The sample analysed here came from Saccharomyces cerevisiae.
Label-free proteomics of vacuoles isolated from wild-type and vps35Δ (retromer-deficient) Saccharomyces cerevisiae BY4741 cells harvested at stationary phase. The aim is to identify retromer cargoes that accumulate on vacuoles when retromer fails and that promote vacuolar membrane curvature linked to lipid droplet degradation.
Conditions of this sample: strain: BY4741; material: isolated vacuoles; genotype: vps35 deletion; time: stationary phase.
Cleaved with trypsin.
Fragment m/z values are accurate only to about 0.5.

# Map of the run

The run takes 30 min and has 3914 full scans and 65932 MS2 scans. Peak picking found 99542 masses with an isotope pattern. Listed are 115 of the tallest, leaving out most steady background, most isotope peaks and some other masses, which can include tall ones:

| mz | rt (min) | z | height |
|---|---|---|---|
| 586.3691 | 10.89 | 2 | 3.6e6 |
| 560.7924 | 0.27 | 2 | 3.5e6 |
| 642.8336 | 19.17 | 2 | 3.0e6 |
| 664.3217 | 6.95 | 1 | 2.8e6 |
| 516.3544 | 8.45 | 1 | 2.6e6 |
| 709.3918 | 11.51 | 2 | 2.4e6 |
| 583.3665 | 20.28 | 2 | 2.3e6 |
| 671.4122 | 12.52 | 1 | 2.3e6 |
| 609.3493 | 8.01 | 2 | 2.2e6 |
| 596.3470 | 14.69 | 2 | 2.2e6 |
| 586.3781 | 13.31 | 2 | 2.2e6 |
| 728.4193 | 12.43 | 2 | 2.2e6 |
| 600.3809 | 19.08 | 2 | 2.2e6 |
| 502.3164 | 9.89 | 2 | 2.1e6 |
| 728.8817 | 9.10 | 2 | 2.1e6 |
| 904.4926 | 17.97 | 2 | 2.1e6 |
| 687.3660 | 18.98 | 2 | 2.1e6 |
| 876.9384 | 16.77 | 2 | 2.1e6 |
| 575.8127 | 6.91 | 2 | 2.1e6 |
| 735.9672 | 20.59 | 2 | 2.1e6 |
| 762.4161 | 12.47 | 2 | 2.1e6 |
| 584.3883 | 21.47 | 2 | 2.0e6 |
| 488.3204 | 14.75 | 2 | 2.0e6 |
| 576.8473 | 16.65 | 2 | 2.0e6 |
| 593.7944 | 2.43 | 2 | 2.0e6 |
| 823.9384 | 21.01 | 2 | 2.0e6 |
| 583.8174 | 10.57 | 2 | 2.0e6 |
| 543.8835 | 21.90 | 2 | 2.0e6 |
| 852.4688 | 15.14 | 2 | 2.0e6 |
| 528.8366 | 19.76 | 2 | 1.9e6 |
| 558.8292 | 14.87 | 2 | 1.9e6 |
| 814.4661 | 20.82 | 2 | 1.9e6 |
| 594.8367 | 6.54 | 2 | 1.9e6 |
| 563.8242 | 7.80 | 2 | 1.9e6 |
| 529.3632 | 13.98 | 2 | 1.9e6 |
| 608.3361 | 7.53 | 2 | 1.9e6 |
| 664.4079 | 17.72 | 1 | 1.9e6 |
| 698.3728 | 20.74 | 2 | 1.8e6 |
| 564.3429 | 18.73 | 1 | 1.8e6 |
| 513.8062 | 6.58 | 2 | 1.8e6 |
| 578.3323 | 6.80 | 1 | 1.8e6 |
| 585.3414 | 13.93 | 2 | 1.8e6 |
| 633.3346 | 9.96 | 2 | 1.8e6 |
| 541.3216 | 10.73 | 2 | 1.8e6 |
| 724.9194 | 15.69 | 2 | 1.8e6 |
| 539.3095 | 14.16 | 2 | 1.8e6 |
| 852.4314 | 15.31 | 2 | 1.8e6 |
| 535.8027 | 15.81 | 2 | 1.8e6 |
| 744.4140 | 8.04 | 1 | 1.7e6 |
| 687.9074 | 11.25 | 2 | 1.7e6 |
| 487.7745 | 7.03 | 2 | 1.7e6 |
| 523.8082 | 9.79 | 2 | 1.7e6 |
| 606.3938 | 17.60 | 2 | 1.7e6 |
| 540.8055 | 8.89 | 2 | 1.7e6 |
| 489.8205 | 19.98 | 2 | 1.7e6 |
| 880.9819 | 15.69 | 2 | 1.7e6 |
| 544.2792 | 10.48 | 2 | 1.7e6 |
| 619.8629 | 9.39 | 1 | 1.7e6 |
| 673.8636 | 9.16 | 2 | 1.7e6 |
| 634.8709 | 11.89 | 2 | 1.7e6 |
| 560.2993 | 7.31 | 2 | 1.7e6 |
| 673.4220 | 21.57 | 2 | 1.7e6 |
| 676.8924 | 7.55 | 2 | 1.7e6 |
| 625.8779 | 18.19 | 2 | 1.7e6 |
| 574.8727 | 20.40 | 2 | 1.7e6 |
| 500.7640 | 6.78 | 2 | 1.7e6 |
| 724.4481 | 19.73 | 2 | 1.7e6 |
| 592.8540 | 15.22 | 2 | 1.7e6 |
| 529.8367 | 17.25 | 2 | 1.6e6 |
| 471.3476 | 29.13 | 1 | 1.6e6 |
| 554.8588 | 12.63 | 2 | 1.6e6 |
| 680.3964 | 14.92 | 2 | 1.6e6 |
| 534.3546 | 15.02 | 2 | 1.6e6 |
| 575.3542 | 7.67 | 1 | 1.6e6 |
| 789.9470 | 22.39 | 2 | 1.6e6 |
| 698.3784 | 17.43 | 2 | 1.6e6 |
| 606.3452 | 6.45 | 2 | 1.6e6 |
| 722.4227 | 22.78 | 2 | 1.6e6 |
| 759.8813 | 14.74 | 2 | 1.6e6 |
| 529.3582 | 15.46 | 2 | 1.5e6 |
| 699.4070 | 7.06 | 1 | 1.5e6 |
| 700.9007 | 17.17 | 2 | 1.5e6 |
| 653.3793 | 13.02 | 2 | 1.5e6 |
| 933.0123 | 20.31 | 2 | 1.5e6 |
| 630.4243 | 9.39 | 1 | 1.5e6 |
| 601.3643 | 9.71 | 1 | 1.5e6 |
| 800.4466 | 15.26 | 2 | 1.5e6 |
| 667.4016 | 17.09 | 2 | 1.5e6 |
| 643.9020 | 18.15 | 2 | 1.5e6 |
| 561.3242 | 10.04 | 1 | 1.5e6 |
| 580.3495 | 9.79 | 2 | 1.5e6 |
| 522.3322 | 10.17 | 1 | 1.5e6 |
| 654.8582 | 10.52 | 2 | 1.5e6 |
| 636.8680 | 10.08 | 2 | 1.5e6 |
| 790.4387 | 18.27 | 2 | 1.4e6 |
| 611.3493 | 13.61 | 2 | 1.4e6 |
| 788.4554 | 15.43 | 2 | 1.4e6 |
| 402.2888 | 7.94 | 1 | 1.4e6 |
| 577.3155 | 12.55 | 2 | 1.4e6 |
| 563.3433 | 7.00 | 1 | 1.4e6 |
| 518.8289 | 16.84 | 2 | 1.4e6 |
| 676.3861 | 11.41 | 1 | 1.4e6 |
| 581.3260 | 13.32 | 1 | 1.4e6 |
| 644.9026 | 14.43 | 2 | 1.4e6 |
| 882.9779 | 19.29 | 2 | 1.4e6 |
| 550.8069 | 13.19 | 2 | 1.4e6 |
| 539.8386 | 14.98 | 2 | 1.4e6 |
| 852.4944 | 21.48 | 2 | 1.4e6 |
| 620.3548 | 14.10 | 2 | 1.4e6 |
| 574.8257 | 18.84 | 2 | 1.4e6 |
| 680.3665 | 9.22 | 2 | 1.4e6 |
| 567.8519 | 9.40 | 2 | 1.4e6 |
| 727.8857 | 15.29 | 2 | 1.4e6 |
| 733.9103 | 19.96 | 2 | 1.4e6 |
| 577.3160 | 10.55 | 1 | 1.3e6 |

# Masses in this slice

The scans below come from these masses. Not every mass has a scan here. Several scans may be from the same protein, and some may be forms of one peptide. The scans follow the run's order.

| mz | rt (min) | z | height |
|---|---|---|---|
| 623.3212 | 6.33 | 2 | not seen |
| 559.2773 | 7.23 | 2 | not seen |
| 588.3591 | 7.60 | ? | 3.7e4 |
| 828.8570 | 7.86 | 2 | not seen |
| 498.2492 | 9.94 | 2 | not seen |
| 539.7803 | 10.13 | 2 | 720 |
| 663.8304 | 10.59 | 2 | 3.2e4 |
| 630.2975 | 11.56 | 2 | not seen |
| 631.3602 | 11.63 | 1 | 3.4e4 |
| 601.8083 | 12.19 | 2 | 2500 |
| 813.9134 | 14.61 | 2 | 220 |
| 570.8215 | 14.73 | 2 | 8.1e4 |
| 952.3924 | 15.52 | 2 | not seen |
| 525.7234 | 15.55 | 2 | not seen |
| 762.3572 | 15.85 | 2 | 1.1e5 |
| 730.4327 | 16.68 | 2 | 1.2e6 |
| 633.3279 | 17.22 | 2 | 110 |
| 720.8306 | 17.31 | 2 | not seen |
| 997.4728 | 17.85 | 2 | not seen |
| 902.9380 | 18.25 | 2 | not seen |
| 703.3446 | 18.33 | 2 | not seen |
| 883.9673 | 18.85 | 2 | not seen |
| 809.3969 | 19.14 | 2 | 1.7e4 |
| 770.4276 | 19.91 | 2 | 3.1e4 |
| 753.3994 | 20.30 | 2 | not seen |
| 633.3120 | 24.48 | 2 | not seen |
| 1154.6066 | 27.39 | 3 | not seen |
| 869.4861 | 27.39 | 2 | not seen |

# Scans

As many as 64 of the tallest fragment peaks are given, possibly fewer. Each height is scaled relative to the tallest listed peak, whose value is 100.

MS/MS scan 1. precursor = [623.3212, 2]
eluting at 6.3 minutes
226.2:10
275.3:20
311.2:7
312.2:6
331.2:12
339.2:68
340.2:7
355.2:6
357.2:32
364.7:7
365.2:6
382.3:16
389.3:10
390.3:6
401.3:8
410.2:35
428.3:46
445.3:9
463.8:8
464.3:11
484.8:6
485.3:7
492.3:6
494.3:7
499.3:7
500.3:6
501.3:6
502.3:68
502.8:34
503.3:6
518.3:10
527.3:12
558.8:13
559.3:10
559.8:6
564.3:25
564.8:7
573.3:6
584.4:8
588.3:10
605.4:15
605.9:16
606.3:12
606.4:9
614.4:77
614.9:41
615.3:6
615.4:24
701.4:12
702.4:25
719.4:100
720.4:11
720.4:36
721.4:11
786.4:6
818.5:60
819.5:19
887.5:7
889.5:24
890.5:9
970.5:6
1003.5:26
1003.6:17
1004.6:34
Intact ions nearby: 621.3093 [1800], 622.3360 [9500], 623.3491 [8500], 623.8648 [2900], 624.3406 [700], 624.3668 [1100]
Interpretation: EINAVNSENKK (almost certain, 99%)
Source protein: A-factor-processing enzyme (STE23, Q06010)
What each peak is: {"719.4": "y6", "614.4": "precursor-H2O²⁺", "502.3": "y9²⁺", "339.2": "b3-H2O", "818.5": "y7", "428.3": "b4", "357.2": "b3", "1003.5": "y9", "702.4": "y6-NH3", "889.5": "y8", "275.3": "y2", "819.5": "y7 M+1", "605.4": "y5", "558.8": "y10²⁺", "527.3": "b5", "701.4": "y6-H2O", "720.4": "y6 M+1", "518.3": "y4", "588.3": "y5-NH3", "389.3": "y3", "226.2": "b2-NH3", "445.3": "y8²⁺", "890.5": "y8 M+1", "499.3": "a5"}

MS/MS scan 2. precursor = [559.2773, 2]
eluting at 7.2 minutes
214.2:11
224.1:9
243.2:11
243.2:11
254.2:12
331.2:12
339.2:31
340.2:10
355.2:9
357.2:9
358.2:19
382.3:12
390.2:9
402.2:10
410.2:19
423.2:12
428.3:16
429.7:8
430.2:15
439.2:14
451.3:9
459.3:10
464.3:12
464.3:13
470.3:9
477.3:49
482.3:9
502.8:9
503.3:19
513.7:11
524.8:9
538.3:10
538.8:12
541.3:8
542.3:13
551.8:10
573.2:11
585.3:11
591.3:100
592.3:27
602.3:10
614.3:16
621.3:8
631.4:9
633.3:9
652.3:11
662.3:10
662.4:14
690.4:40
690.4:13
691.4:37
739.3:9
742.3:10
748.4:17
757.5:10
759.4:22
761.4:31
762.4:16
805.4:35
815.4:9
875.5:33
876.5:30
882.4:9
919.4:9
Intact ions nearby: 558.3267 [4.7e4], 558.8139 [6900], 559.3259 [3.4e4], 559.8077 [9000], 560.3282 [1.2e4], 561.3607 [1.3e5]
Compared with scan 1, this peptide measures about 128.09 Da lighter. The peaks in common include that scan's b3 and b4. Moved by the same mass: scan 1's y4 to 390.2 (y3 here), y5 to 477.3 (y4 here), y6 to 591.3 (y5 here), y7 to 690.4 (y6 here), y8 to 761.4 (y7 here).
Interpretation: EINAVNSENK (almost certain, 99%)
Source protein: A-factor-processing enzyme (STE23, Q06010)
What each peak is: {"591.3": "y5", "477.3": "y4", "690.4": "y6", "875.5": "y8", "339.2": "b3-H2O", "761.4": "y7", "592.3": "y5 M+1", "410.2": "b4-H2O", "428.3": "b4", "762.4": "y7 M+1", "243.2": "b2", "573.2": "y5-H2O", "459.3": "y4-H2O", "390.2": "y3", "357.2": "b3"}

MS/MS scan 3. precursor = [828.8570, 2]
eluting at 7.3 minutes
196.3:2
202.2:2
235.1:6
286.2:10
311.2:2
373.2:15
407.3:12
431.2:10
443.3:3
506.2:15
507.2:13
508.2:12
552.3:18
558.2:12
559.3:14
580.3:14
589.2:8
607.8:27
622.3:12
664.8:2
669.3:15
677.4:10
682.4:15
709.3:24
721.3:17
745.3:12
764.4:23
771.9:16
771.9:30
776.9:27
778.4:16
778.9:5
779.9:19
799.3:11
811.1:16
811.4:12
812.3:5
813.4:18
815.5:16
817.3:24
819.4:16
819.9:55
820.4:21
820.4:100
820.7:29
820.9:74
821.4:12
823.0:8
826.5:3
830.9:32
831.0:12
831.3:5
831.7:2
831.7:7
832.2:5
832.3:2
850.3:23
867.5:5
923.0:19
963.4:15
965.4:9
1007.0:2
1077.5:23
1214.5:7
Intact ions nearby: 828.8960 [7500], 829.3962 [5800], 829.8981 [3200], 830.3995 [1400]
Interpretation: NTINHNLNDDDEDK (almost certain, 99%)
Source protein: Protein PAR32 (PAR32, Q12515)
What each peak is: {"819.9": "precursor-H2O²⁺", "771.9": "y13²⁺", "607.8": "y10²⁺", "1077.5": "y9", "850.3": "y7", "552.3": "a5", "721.3": "y12²⁺", "373.2": "y3-H2O", "506.2": "y4", "963.4": "y8", "580.3": "b5", "677.4": "b6-NH3", "1214.5": "y10", "443.3": "b4", "311.2": "b3-H2O", "664.8": "y11²⁺"}

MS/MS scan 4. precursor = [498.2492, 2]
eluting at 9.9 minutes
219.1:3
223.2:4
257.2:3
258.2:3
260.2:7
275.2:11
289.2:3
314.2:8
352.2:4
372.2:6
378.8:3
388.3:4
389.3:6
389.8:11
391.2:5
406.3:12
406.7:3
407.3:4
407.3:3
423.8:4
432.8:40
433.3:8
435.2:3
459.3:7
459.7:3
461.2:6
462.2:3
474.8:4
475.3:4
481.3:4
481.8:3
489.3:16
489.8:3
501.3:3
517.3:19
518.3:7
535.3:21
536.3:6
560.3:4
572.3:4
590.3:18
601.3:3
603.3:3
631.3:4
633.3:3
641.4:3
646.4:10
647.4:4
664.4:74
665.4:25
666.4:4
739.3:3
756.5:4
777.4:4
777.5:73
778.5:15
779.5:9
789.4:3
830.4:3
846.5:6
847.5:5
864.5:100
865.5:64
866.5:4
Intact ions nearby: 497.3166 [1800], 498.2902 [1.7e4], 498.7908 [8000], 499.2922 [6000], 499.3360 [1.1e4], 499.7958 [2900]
Interpretation: MSLEEMKK (almost certain, 99%)
Source protein: High temperature lethal protein 1 (HTL1, Q9URQ5)
What each peak is: {"864.5": "y7", "664.4": "y5", "777.5": "y6", "865.5": "y7 M+1", "432.8": "y7²⁺", "665.4": "y5 M+1", "535.3": "y4", "517.3": "y4-H2O", "590.3": "b5", "489.3": "precursor-H2O²⁺", "778.5": "y6 M+1", "406.3": "y3", "275.2": "y2", "646.4": "y5-H2O", "314.2": "b3-H2O", "846.5": "y7-H2O", "461.2": "b4", "536.3": "y4 M+1", "572.3": "b5-H2O", "388.3": "y3-H2O", "257.2": "y2-H2O", "219.1": "b2"}

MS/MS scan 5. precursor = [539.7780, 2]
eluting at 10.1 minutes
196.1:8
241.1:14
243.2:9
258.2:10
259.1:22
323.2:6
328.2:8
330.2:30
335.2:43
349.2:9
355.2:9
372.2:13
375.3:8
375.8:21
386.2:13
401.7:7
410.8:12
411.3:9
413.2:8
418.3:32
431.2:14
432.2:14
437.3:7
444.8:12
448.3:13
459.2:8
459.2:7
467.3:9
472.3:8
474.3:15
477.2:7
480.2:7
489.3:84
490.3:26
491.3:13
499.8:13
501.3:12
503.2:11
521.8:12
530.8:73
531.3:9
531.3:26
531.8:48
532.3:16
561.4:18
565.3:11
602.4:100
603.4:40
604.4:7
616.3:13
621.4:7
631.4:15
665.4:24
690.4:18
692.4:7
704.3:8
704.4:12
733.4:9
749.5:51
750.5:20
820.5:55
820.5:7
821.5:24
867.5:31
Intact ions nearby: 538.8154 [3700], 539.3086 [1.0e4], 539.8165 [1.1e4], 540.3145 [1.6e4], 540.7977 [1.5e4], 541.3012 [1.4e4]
Interpretation: EEAFLADRK (almost certain, 99%)
Source protein: Cell morphogenesis protein PAG1 (TAO3, P40468)
What each peak is: {"602.4": "y5", "489.3": "y4", "530.8": "precursor-H2O²⁺", "820.5": "y7", "749.5": "y6", "603.4": "y5 M+1", "418.3": "y3", "330.2": "b3", "490.3": "y4 M+1", "259.1": "b2", "750.5": "y6 M+1", "241.1": "b2-H2O", "410.8": "y7²⁺", "459.2": "b4-H2O", "472.3": "y4-NH3", "375.3": "y6²⁺", "401.7": "y7-H2O²⁺", "477.2": "b4"}

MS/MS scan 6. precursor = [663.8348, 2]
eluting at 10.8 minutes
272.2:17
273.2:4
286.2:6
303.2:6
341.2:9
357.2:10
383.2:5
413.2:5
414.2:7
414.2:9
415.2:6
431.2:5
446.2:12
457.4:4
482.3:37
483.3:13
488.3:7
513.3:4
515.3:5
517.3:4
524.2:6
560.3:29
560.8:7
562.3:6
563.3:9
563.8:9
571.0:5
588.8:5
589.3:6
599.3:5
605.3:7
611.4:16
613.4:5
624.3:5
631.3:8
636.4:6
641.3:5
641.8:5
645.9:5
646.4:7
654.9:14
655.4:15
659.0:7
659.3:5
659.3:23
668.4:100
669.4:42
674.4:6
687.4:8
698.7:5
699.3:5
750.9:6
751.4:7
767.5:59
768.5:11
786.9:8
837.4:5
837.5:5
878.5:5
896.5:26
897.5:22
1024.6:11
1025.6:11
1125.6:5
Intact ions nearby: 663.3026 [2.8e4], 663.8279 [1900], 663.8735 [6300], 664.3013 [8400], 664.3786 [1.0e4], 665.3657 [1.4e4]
Interpretation: NSTQEVGEPIPR (almost certain, 99%)
Source protein: Repression factor of MSEs protein 1 (RFM1, Q12192)
What each peak is: {"668.4": "y6", "767.5": "y7", "669.4": "y6 M+1", "482.3": "y4", "560.3": "b5", "896.5": "y8", "659.3": "b6", "272.2": "y2", "611.4": "y5", "654.9": "precursor-H2O²⁺", "483.3": "y4 M+1", "768.5": "y7 M+1", "1024.6": "y9", "414.2": "b4-NH3", "563.3": "y10²⁺", "631.3": "a6", "303.2": "b3", "286.2": "b3-NH3", "878.5": "y8-H2O", "413.2": "b4-H2O", "1125.6": "y10", "699.3": "b7-NH3", "641.3": "b6-H2O", "431.2": "b4"}

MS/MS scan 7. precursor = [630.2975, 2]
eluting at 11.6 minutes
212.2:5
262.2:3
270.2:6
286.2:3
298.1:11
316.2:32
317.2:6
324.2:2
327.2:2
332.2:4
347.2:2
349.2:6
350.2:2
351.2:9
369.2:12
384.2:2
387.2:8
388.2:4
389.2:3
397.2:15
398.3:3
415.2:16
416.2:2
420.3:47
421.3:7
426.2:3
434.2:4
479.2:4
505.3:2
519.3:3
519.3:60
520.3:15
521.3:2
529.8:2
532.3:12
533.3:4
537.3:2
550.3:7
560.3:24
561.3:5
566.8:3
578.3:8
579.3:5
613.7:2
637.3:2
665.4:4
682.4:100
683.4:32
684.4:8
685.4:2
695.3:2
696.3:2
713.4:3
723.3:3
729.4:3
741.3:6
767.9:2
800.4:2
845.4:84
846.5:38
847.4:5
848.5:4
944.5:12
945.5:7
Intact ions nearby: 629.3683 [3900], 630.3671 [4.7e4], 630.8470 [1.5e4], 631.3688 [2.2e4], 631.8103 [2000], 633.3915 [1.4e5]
Interpretation: EGEVYYVASSR (almost certain, 99%)
Source protein: FAS1 domain-containing protein YDR262W (YDR262W, Q12331)
What each peak is: {"682.4": "y6", "845.4": "y7", "519.3": "y5", "420.3": "y4", "846.5": "y7 M+1", "683.4": "y6 M+1", "316.2": "b3", "560.3": "b5-H2O", "415.2": "b4", "520.3": "y5 M+1", "397.2": "b4-H2O", "944.5": "y8", "298.1": "b3-H2O", "387.2": "a4", "578.3": "b5", "945.5": "y8 M+1", "550.3": "a5", "421.3": "y4 M+1", "349.2": "y3", "741.3": "b6", "561.3": "b5-H2O M+1", "665.4": "y6-NH3", "332.2": "y3-NH3", "262.2": "y2", "713.4": "a6", "398.3": "b4-H2O M+1", "723.3": "b6-H2O", "416.2": "b4 M+1", "537.3": "y9²⁺"}

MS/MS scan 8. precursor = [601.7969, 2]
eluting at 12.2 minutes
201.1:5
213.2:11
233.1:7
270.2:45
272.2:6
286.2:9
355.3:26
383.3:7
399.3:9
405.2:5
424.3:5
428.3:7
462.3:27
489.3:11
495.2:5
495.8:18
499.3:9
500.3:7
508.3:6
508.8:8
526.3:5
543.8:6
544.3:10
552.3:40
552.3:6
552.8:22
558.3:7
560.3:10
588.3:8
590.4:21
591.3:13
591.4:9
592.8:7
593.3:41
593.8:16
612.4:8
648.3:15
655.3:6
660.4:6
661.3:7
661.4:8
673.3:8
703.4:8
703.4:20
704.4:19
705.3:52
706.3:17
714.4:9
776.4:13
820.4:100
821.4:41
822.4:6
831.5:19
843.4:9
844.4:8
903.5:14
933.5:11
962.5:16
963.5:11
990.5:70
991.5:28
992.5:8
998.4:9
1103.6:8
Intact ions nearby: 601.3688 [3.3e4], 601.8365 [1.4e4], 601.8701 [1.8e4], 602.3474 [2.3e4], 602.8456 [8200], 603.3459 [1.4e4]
Interpretation: VLGIDGGEGKEE (almost certain, 99%)
Source protein: Alcohol dehydrogenase 1 (ADH1, P00330)
What each peak is: {"820.4": "y8", "990.5": "y10", "705.3": "y7", "270.2": "b3", "821.4": "y8 M+1", "552.3": "y11²⁺", "991.5": "y10 M+1", "462.3": "y4", "355.3": "a4", "495.8": "y10²⁺", "706.3": "y7 M+1", "648.3": "y6", "591.3": "y5", "933.5": "y9", "213.2": "b2", "1103.6": "y11", "612.4": "b7", "383.3": "b4", "592.8": "precursor-H2O²⁺", "405.2": "y3"}

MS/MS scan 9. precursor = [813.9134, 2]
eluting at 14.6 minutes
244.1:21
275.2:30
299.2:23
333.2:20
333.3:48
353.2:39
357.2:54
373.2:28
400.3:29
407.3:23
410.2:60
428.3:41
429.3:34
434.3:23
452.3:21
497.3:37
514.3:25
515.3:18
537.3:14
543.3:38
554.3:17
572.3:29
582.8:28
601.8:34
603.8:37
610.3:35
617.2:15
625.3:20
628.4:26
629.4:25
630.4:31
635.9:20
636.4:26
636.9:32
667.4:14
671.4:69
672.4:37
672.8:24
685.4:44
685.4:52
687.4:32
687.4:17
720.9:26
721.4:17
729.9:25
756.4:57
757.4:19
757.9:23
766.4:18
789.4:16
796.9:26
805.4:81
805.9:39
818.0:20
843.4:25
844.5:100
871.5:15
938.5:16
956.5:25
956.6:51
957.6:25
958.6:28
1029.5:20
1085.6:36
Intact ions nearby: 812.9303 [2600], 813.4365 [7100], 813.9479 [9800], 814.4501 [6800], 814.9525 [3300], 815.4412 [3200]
Interpretation: LGWANELSAGGHTVSK (almost certain, 99%)
Source protein: A-factor-processing enzyme (STE23, Q06010)
What each peak is: {"671.4": "b6", "410.2": "b4-H2O", "756.4": "y8", "357.2": "b3", "685.4": "y7", "956.6": "y10", "333.3": "y3", "428.3": "b4", "543.3": "y11²⁺", "672.4": "b6 M+1", "1085.6": "y11", "400.3": "a4", "628.4": "y6", "957.6": "y10 M+1", "514.3": "a5", "843.4": "y9", "434.3": "y4", "635.9": "y13²⁺", "766.4": "b7-H2O", "554.3": "y5-NH3", "938.5": "y10-H2O", "871.5": "b8", "667.4": "y7-H2O"}

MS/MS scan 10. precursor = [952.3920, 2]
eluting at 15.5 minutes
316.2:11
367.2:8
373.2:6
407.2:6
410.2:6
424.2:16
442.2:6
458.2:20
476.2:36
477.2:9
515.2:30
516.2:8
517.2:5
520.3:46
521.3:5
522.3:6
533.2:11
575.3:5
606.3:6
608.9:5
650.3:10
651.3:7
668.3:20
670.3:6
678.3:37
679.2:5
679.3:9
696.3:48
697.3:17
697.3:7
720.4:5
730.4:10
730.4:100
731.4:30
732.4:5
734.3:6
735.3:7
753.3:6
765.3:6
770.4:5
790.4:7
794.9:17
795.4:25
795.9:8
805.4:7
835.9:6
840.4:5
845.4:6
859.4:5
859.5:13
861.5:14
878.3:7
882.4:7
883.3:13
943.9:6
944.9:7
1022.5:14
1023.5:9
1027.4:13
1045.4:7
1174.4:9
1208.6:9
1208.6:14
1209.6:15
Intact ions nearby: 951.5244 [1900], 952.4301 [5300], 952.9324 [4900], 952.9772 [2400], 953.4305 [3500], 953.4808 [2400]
Interpretation: EWC[Carbamidomethyl]GYGEYEPISEER (almost certain, 99%)
Source protein: Cell morphogenesis protein PAG1 (TAO3, P40468)
What each peak is: {"730.4": "y6", "696.3": "b5", "520.3": "y4", "678.3": "b5-H2O", "476.2": "b3", "515.2": "b4-H2O", "731.4": "y6 M+1", "458.2": "b3-H2O", "668.3": "a5", "697.3": "b5 M+1", "794.9": "y13²⁺", "1022.5": "y8", "1208.6": "y10", "1027.4": "b8-H2O", "859.5": "y7", "316.2": "b2", "533.2": "b4", "1174.4": "b9", "1023.5": "y8 M+1", "477.2": "b3 M+1", "516.2": "b4-H2O M+1", "882.4": "b7", "735.3": "b6-H2O", "1045.4": "b8", "753.3": "b6", "521.3": "y4 M+1"}

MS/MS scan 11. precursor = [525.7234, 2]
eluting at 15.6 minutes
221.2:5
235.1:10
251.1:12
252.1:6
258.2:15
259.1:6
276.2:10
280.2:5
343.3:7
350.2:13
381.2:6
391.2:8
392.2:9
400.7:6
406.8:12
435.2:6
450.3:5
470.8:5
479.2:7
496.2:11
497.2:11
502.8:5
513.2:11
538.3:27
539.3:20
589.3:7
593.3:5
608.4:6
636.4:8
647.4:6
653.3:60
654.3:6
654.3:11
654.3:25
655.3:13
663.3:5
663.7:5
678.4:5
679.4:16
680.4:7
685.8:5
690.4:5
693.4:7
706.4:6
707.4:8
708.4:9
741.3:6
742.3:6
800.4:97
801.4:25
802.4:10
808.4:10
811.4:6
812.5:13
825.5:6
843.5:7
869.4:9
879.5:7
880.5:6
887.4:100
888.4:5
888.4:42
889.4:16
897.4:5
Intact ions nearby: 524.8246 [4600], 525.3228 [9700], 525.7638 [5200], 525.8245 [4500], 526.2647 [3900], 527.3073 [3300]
Interpretation: YSFDFDEK (almost certain, 99%)
Source protein: Cell morphogenesis protein PAG1 (TAO3, P40468)
What each peak is: {"887.4": "y7", "800.4": "y6", "653.3": "y5", "538.3": "y4", "801.4": "y6 M+1", "258.2": "y2-H2O", "251.1": "b2", "513.2": "b4", "276.2": "y2", "869.4": "y7-H2O", "391.2": "y3", "636.4": "y5-NH3", "654.3": "y5 M+1", "400.7": "y6²⁺", "888.4": "y7 M+1"}

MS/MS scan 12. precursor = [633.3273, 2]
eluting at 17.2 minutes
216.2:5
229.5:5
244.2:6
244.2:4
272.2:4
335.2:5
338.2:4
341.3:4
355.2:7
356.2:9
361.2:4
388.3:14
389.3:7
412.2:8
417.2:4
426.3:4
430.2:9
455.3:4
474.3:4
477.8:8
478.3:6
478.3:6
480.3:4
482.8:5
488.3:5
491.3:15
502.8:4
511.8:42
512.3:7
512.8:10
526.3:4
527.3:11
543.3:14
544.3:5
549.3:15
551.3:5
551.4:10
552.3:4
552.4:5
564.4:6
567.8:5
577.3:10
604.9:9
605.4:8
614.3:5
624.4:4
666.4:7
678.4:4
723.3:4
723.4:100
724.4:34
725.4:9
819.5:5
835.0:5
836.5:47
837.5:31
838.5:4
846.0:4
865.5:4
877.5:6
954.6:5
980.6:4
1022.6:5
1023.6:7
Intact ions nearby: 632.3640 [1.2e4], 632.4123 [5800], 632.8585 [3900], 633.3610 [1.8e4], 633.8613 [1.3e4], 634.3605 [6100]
Interpretation: GWK[Carboxymethyl]IGDYAGIK (more likely than not, 75%)
Source protein: Alcohol dehydrogenase 1 (ADH1, P00330) (or a close relative), if the peptide is right
What each peak is: {"723.4": "y7", "836.5": "y8", "511.8": "y9²⁺", "724.4": "y7 M+1", "837.5": "y8 M+1", "388.3": "y4", "543.3": "b4", "551.4": "y5", "604.9": "y10²⁺", "430.2": "b3", "412.2": "b3-H2O", "666.4": "y6", "244.2": "b2", "216.2": "a2", "1022.6": "y9", "544.3": "b4 M+1", "819.5": "y8-NH3", "526.3": "b4-NH3", "624.4": "precursor-H2O²⁺", "552.3": "y5 M+1"}

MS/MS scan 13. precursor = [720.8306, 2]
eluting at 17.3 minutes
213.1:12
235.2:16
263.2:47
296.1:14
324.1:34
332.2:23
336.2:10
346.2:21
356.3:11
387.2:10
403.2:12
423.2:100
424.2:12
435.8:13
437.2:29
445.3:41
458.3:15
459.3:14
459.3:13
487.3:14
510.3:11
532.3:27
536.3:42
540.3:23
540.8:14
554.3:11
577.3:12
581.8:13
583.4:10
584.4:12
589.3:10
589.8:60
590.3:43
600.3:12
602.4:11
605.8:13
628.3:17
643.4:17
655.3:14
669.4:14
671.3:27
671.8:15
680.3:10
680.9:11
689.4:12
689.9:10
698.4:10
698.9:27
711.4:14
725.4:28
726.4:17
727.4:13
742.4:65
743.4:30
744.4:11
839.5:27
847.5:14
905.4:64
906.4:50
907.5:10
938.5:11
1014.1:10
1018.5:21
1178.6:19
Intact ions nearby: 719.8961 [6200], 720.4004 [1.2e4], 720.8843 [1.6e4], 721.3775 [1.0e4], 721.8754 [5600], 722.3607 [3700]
Interpretation: VYC[Carbamidomethyl]LYSDYVMK (almost certain, 99%)
Source protein: Trafficking protein particle complex subunit 23 (TRS23, Q03784)
What each peak is: {"423.2": "b3", "742.4": "y6", "905.4": "y7", "589.8": "y9²⁺", "263.2": "b2", "536.3": "b4", "743.4": "y6 M+1", "671.3": "y10²⁺ or a5", "540.3": "y4", "1018.5": "y8", "1178.6": "y9", "235.2": "a2", "655.3": "y5", "424.2": "b3 M+1"}

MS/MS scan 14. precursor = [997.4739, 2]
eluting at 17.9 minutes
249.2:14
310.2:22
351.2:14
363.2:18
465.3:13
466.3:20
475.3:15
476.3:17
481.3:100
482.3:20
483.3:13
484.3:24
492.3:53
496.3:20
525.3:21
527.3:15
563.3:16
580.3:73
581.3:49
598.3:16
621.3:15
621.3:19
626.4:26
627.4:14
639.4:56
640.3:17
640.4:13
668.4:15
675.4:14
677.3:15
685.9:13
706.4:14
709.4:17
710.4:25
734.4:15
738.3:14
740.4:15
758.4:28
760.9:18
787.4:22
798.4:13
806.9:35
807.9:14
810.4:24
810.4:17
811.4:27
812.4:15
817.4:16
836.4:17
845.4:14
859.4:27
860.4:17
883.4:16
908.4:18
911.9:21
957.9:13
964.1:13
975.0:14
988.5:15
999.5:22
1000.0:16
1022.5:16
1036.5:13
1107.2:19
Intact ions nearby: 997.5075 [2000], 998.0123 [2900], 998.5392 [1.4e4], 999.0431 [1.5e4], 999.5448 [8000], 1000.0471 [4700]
Interpretation: LYSQFTSDELTEVGNYK (almost certain, 99%)
Source protein: Putative serine/threonine-protein kinase YPL150W (YPL150W, Q12152)
What each peak is: {"481.3": "y4", "580.3": "y5", "639.4": "b5", "492.3": "b4", "806.9": "y14-H2O²⁺", "859.4": "y15²⁺", "810.4": "y7 or b7-NH3", "310.2": "y2", "482.3": "y4 M+1", "621.3": "b5-H2O", "709.4": "y6", "640.3": "b5 M+1", "563.3": "y5-NH3", "475.3": "b4-NH3", "740.4": "b6", "988.5": "precursor-H2O²⁺", "249.2": "a2"}

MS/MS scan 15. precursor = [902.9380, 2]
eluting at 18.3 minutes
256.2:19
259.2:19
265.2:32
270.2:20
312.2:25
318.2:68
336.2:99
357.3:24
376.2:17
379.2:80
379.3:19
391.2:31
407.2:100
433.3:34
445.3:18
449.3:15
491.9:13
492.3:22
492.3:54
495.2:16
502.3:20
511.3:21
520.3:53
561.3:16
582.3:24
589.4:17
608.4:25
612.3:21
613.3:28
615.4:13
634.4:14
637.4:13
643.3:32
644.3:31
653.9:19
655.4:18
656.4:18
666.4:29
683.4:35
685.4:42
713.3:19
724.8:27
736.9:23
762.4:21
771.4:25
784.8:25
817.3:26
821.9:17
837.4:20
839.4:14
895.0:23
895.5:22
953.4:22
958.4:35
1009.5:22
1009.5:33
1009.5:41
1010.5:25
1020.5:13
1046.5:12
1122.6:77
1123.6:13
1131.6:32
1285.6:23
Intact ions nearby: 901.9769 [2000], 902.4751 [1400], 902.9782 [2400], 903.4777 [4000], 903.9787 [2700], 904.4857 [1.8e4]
Interpretation: YTAAIYLGDYNFTHR (almost certain, 99%)
Source protein: A-factor-processing enzyme (STE23, Q06010)
What each peak is: {"407.2": "b4", "336.2": "b3", "379.2": "a4", "1122.6": "y9", "318.2": "b3-H2O", "492.3": "a5", "520.3": "b5", "1009.5": "y8", "683.4": "b6", "265.2": "b2", "643.3": "y10²⁺", "1131.6": "b10", "312.2": "y2", "1010.5": "y8 M+1", "1285.6": "y10", "502.3": "b5-H2O", "837.4": "y6", "655.4": "a6", "1123.6": "y9 M+1"}

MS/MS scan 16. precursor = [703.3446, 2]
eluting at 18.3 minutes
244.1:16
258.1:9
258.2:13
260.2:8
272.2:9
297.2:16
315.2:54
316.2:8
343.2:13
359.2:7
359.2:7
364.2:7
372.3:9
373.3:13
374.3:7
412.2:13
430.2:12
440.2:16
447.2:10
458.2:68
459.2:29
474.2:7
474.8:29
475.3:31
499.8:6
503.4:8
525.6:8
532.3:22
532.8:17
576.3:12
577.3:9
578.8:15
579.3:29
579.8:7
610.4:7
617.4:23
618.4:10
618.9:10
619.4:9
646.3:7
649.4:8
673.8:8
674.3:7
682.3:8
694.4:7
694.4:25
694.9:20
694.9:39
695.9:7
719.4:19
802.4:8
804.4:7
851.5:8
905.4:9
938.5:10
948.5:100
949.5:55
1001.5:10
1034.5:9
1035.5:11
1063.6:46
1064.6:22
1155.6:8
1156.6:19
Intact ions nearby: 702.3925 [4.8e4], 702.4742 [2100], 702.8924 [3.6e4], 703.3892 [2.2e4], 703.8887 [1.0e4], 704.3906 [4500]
Interpretation: GEGVDPSFDEIIK (almost certain, 99%)
Source protein: Cell morphogenesis protein PAG1 (TAO3, P40468)
What each peak is: {"948.5": "y8", "458.2": "b5", "949.5": "y8 M+1", "315.2": "a4", "1063.6": "y9", "459.2": "b5 M+1", "474.8": "y8²⁺", "694.4": "precursor-H2O²⁺", "617.4": "y5", "532.3": "y9²⁺", "1064.6": "y9 M+1", "244.1": "b3", "440.2": "b5-H2O", "343.2": "b4", "373.3": "y3", "430.2": "a5", "618.4": "y5 M+1", "851.5": "y7", "260.2": "y2", "610.4": "y11²⁺"}

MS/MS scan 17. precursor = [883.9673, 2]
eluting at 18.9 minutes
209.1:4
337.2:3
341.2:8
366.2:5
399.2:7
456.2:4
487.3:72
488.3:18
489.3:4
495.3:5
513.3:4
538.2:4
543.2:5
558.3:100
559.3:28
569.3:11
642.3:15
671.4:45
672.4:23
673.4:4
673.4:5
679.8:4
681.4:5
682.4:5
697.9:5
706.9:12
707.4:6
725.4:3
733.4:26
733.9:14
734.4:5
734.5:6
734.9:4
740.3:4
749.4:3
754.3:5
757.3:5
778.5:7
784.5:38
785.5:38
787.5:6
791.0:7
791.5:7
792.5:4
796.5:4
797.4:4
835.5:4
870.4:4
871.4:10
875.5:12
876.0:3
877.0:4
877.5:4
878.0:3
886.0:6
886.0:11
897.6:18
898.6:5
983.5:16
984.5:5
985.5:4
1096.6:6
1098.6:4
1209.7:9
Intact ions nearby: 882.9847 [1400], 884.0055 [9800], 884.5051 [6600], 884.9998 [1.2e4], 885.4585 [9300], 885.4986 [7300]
Interpretation: VSDPNEDLIIIAPTNR (almost certain, 99%)
Source protein: FAS1 domain-containing protein YDR262W (YDR262W, Q12331)
What each peak is: {"558.3": "y5", "487.3": "y4", "671.4": "y6", "784.5": "y7", "559.3": "y5 M+1", "733.4": "y13²⁺", "672.4": "y6 M+1", "488.3": "y4 M+1", "897.6": "y8", "983.5": "b9", "642.3": "b6", "1209.7": "b11", "791.0": "y14²⁺", "399.2": "b4", "1096.6": "b10", "898.6": "y8 M+1", "757.3": "b7", "495.3": "b5-H2O", "984.5": "b9 M+1", "513.3": "b5", "740.3": "b7-NH3", "870.4": "b8"}

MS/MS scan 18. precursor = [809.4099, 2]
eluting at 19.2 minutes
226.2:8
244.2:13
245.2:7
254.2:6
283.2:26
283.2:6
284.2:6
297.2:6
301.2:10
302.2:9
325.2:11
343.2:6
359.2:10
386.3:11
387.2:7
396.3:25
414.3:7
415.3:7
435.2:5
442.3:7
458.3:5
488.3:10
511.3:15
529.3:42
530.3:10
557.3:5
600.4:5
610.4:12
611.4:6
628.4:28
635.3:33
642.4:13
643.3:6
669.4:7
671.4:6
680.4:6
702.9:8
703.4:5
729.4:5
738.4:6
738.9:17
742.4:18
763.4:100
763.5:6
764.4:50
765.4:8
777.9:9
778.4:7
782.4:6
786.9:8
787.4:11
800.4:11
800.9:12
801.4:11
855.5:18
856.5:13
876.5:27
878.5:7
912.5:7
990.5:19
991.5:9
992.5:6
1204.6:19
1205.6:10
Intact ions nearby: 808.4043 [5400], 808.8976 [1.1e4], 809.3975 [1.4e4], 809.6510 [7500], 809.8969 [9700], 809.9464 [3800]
Interpretation: AAASLDVNIGAFEDPK (almost certain, 99%)
Source protein: A-factor-processing enzyme (STE23, Q06010)
What each peak is: {"763.4": "y7", "529.3": "b6", "635.3": "y5", "628.4": "b7", "876.5": "y8", "283.2": "b4-H2O", "396.3": "b5-H2O", "1204.6": "y11", "990.5": "y9", "742.4": "b8", "855.5": "b9", "511.3": "b6-H2O", "244.2": "y2", "856.5": "b9 M+1", "610.4": "b7-H2O", "800.4": "precursor-H2O²⁺", "386.3": "a5", "1205.6": "y11 M+1", "530.3": "b6 M+1", "301.2": "b4", "488.3": "y4", "359.2": "y3", "991.5": "y9 M+1", "702.9": "y13²⁺", "226.2": "y2-H2O", "414.3": "b5", "912.5": "b10", "738.4": "y14²⁺", "600.4": "a7"}

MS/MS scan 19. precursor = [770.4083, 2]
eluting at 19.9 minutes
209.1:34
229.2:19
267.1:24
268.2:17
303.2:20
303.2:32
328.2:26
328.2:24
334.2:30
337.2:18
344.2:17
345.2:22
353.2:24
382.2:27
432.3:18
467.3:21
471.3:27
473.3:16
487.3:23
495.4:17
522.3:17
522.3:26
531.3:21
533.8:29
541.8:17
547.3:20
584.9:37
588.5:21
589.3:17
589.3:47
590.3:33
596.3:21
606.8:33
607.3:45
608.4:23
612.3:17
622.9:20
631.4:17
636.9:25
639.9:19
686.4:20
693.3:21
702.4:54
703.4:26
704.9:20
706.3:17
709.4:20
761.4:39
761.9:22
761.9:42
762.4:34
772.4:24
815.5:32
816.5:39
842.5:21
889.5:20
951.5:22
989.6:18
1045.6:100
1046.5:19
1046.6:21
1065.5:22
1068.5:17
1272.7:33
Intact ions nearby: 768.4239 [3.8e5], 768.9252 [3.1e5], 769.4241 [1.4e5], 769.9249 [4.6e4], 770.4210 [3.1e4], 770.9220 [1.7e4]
Interpretation: PAVNLDDILGTQQR (almost certain, 99%)
Source protein: FAS1 domain-containing protein YDR262W (YDR262W, Q12331)
What each peak is: {"1045.6": "y9", "702.4": "y6", "589.3": "y5", "761.4": "precursor-H2O²⁺", "1272.7": "y11", "815.5": "y7", "303.2": "y2", "382.2": "b4", "703.4": "y6 M+1", "636.9": "y11²⁺", "951.5": "b9", "467.3": "a5", "686.4": "y12²⁺", "1046.5": "y9 M+1", "495.4": "b5", "268.2": "b3"}

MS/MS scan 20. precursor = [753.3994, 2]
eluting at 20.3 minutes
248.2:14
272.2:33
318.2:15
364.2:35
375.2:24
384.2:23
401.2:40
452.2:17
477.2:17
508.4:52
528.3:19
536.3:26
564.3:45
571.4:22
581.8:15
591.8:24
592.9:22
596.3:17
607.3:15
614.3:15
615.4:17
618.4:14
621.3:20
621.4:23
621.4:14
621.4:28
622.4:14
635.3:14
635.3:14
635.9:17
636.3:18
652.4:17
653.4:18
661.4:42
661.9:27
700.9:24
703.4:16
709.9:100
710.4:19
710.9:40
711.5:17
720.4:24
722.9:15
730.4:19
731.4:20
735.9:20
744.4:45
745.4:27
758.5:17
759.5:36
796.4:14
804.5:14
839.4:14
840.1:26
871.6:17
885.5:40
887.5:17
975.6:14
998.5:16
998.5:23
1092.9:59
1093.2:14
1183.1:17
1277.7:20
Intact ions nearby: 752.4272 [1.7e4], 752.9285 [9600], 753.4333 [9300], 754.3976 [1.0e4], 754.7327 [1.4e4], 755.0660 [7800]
Interpretation: SPSEYALHILFTK (almost certain, 99%)
Source protein: Cell morphogenesis protein PAG1 (TAO3, P40468)
What each peak is: {"709.9": "y12²⁺", "508.4": "y4", "744.4": "precursor-H2O²⁺", "564.3": "b5", "661.4": "y11²⁺", "401.2": "b4", "885.5": "b8", "272.2": "b3", "621.4": "y5", "536.3": "a5", "720.4": "a7", "998.5": "b9", "730.4": "b7-H2O", "758.5": "y6", "871.6": "y7", "607.3": "a6", "635.3": "b6", "248.2": "y2", "622.4": "y5 M+1"}

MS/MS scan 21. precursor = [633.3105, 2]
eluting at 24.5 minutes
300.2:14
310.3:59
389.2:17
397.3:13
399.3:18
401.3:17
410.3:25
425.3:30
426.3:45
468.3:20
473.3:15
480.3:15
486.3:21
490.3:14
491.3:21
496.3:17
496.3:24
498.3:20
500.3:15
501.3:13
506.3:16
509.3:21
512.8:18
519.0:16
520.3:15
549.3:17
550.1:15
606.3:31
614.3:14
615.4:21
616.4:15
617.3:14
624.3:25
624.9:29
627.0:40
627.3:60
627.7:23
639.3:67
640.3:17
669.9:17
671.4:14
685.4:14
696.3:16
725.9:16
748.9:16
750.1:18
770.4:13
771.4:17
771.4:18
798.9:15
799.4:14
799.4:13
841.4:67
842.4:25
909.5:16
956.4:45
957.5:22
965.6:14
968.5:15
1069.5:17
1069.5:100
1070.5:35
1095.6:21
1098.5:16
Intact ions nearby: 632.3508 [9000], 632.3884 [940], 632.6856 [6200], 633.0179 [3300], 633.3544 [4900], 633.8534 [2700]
Interpretation: PVIDAMMFWR (almost certain, 99%)
Source protein: Cell morphogenesis protein PAG1 (TAO3, P40468)
What each peak is: {"1069.5": "y8", "639.3": "y4", "841.4": "y6", "627.3": "b6", "310.3": "b3", "956.4": "y7", "1070.5": "y8 M+1", "425.3": "b4", "624.3": "precursor-H2O²⁺", "842.4": "y6 M+1", "496.3": "b5", "957.5": "y7 M+1", "491.3": "y3-NH3", "640.3": "y4 M+1", "490.3": "y3-H2O", "397.3": "a4", "770.4": "y5"}

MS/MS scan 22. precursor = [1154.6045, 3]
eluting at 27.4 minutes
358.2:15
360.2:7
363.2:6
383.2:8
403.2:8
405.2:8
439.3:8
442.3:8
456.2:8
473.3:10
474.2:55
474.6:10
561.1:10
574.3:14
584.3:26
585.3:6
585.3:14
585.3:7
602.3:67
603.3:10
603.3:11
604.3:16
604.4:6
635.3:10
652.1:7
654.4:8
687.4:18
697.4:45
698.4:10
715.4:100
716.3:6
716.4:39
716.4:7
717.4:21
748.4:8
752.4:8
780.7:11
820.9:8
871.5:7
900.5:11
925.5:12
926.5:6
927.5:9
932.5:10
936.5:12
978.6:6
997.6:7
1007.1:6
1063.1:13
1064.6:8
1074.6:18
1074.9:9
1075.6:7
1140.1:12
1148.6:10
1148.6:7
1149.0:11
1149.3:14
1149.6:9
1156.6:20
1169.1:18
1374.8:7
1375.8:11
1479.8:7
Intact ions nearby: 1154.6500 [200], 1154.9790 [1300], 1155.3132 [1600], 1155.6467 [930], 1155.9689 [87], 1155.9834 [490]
Interpretation: ELC[Carbamidomethyl]AQLPITVLVNNVGQSHSIPVPFLETEEK (highly likely, 90%)
Source protein: Very-long-chain 3-oxoacyl-CoA reductase (IFA38, P38286) (or a close relative)
What each peak is: {"715.4": "b6", "602.3": "b5", "474.2": "b4", "697.4": "b6-H2O", "584.3": "b5-H2O", "1169.1": "y21²⁺", "687.4": "a6", "1074.6": "y9-NH3", "358.2": "b6²⁺", "574.3": "a5", "1063.1": "y19²⁺", "925.5": "b8 or b17²⁺", "1149.0": "precursor-H2O³⁺", "603.3": "b5 M+1", "635.3": "y5", "403.2": "b3", "405.2": "y3", "456.2": "b4-H2O", "748.4": "y6", "716.3": "b6 M+1"}

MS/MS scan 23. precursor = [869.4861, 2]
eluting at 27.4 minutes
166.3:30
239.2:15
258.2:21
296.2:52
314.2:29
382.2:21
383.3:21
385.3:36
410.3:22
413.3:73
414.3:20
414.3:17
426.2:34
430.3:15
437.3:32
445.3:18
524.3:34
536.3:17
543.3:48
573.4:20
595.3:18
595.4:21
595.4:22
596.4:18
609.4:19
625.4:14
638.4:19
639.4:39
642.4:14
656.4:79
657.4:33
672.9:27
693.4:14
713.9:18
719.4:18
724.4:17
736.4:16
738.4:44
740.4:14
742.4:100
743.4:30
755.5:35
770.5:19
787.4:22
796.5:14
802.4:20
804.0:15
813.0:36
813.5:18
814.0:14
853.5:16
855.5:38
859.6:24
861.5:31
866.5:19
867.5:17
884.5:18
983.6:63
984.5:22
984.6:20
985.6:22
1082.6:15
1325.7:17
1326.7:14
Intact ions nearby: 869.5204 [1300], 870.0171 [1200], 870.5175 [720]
Interpretation: LSLVNEVQIFASYVR (highly likely, 90%)
Source protein: FAS1 domain-containing protein YDR262W (YDR262W, Q12331)
What each peak is: {"742.4": "y6", "656.4": "b6", "413.3": "b4", "983.6": "y8", "296.2": "b3-H2O", "738.4": "b7-NH3", "639.4": "b6-NH3", "855.5": "y7", "813.0": "y14²⁺", "385.3": "a4", "755.5": "b7", "524.3": "y4", "657.4": "b6 M+1", "437.3": "y3", "743.4": "y6 M+1", "314.2": "b3", "984.5": "y8 M+1", "595.4": "y5", "414.3": "b4 M+1", "866.5": "b8-NH3", "638.4": "b6-H2O", "724.4": "y6-H2O", "1325.7": "y11", "1082.6": "y9", "1326.7": "y11 M+1"}

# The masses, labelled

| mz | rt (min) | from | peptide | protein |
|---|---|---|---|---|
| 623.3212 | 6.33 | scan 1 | EINAVNSENKK | STE23 |
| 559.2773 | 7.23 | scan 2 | EINAVNSENK | STE23 |
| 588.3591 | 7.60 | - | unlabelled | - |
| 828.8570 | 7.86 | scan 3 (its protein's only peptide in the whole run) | NTINHNLNDDDEDK | PAR32 (rests on one peptide) |
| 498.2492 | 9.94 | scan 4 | MSLEEMKK | HTL1 |
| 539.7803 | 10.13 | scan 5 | EEAFLADRK | TAO3 |
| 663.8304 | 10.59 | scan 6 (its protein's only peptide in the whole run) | NSTQEVGEPIPR | RFM1 (rests on one peptide) |
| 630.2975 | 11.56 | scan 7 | EGEVYYVASSR | YDR262W |
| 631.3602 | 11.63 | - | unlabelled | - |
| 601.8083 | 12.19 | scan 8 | VLGIDGGEGKEE | ADH1 |
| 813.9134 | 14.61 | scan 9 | LGWANELSAGGHTVSK | STE23 |
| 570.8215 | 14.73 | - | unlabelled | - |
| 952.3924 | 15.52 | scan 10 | EWC[Carbamidomethyl]GYGEYEPISEER | TAO3 |
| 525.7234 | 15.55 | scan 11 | YSFDFDEK | TAO3 |
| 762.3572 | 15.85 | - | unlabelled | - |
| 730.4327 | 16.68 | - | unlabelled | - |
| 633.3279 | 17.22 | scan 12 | GWK[Carboxymethyl]IGDYAGIK (uncertain) | ADH1 (or a close relative), if the peptide is right |
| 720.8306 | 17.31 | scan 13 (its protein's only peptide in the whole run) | VYC[Carbamidomethyl]LYSDYVMK | TRS23 (rests on one peptide) |
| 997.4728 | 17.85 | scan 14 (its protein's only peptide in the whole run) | LYSQFTSDELTEVGNYK | YPL150W (rests on one peptide) |
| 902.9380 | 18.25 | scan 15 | YTAAIYLGDYNFTHR | STE23 |
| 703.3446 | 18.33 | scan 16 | GEGVDPSFDEIIK | TAO3 |
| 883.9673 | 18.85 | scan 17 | VSDPNEDLIIIAPTNR | YDR262W |
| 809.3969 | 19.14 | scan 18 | AAASLDVNIGAFEDPK | STE23 |
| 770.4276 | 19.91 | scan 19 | PAVNLDDILGTQQR | YDR262W |
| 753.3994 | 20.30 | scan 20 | SPSEYALHILFTK | TAO3 |
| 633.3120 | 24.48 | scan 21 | PVIDAMMFWR | TAO3 |
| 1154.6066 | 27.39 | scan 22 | ELC[Carbamidomethyl]AQLPITVLVNNVGQSHSIPVPFLETEEK | IFA38 (or a close relative) |
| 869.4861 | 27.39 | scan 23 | LSLVNEVQIFASYVR | YDR262W |

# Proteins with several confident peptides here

- Scans 1, 2, 9, 15 and 18: 5 peptides of A-factor-processing enzyme (STE23, Q06010). These scans cover residues 96-111, 192-202, 363-378 and 916-930 of its 1027 residues.
- Scans 5, 10, 11, 16, 20 and 21: 6 peptides of Cell morphogenesis protein PAG1 (TAO3, P40468). These scans cover residues 160-172, 200-212, 224-233, 342-350, 850-857 and 1309-1323 of its 2376 residues.
- Scans 7, 17, 19 and 23: 4 peptides of FAS1 domain-containing protein YDR262W (YDR262W, Q12331). These scans cover residues 76-89, 107-121, 130-145 and 234-244 of its 272 residues.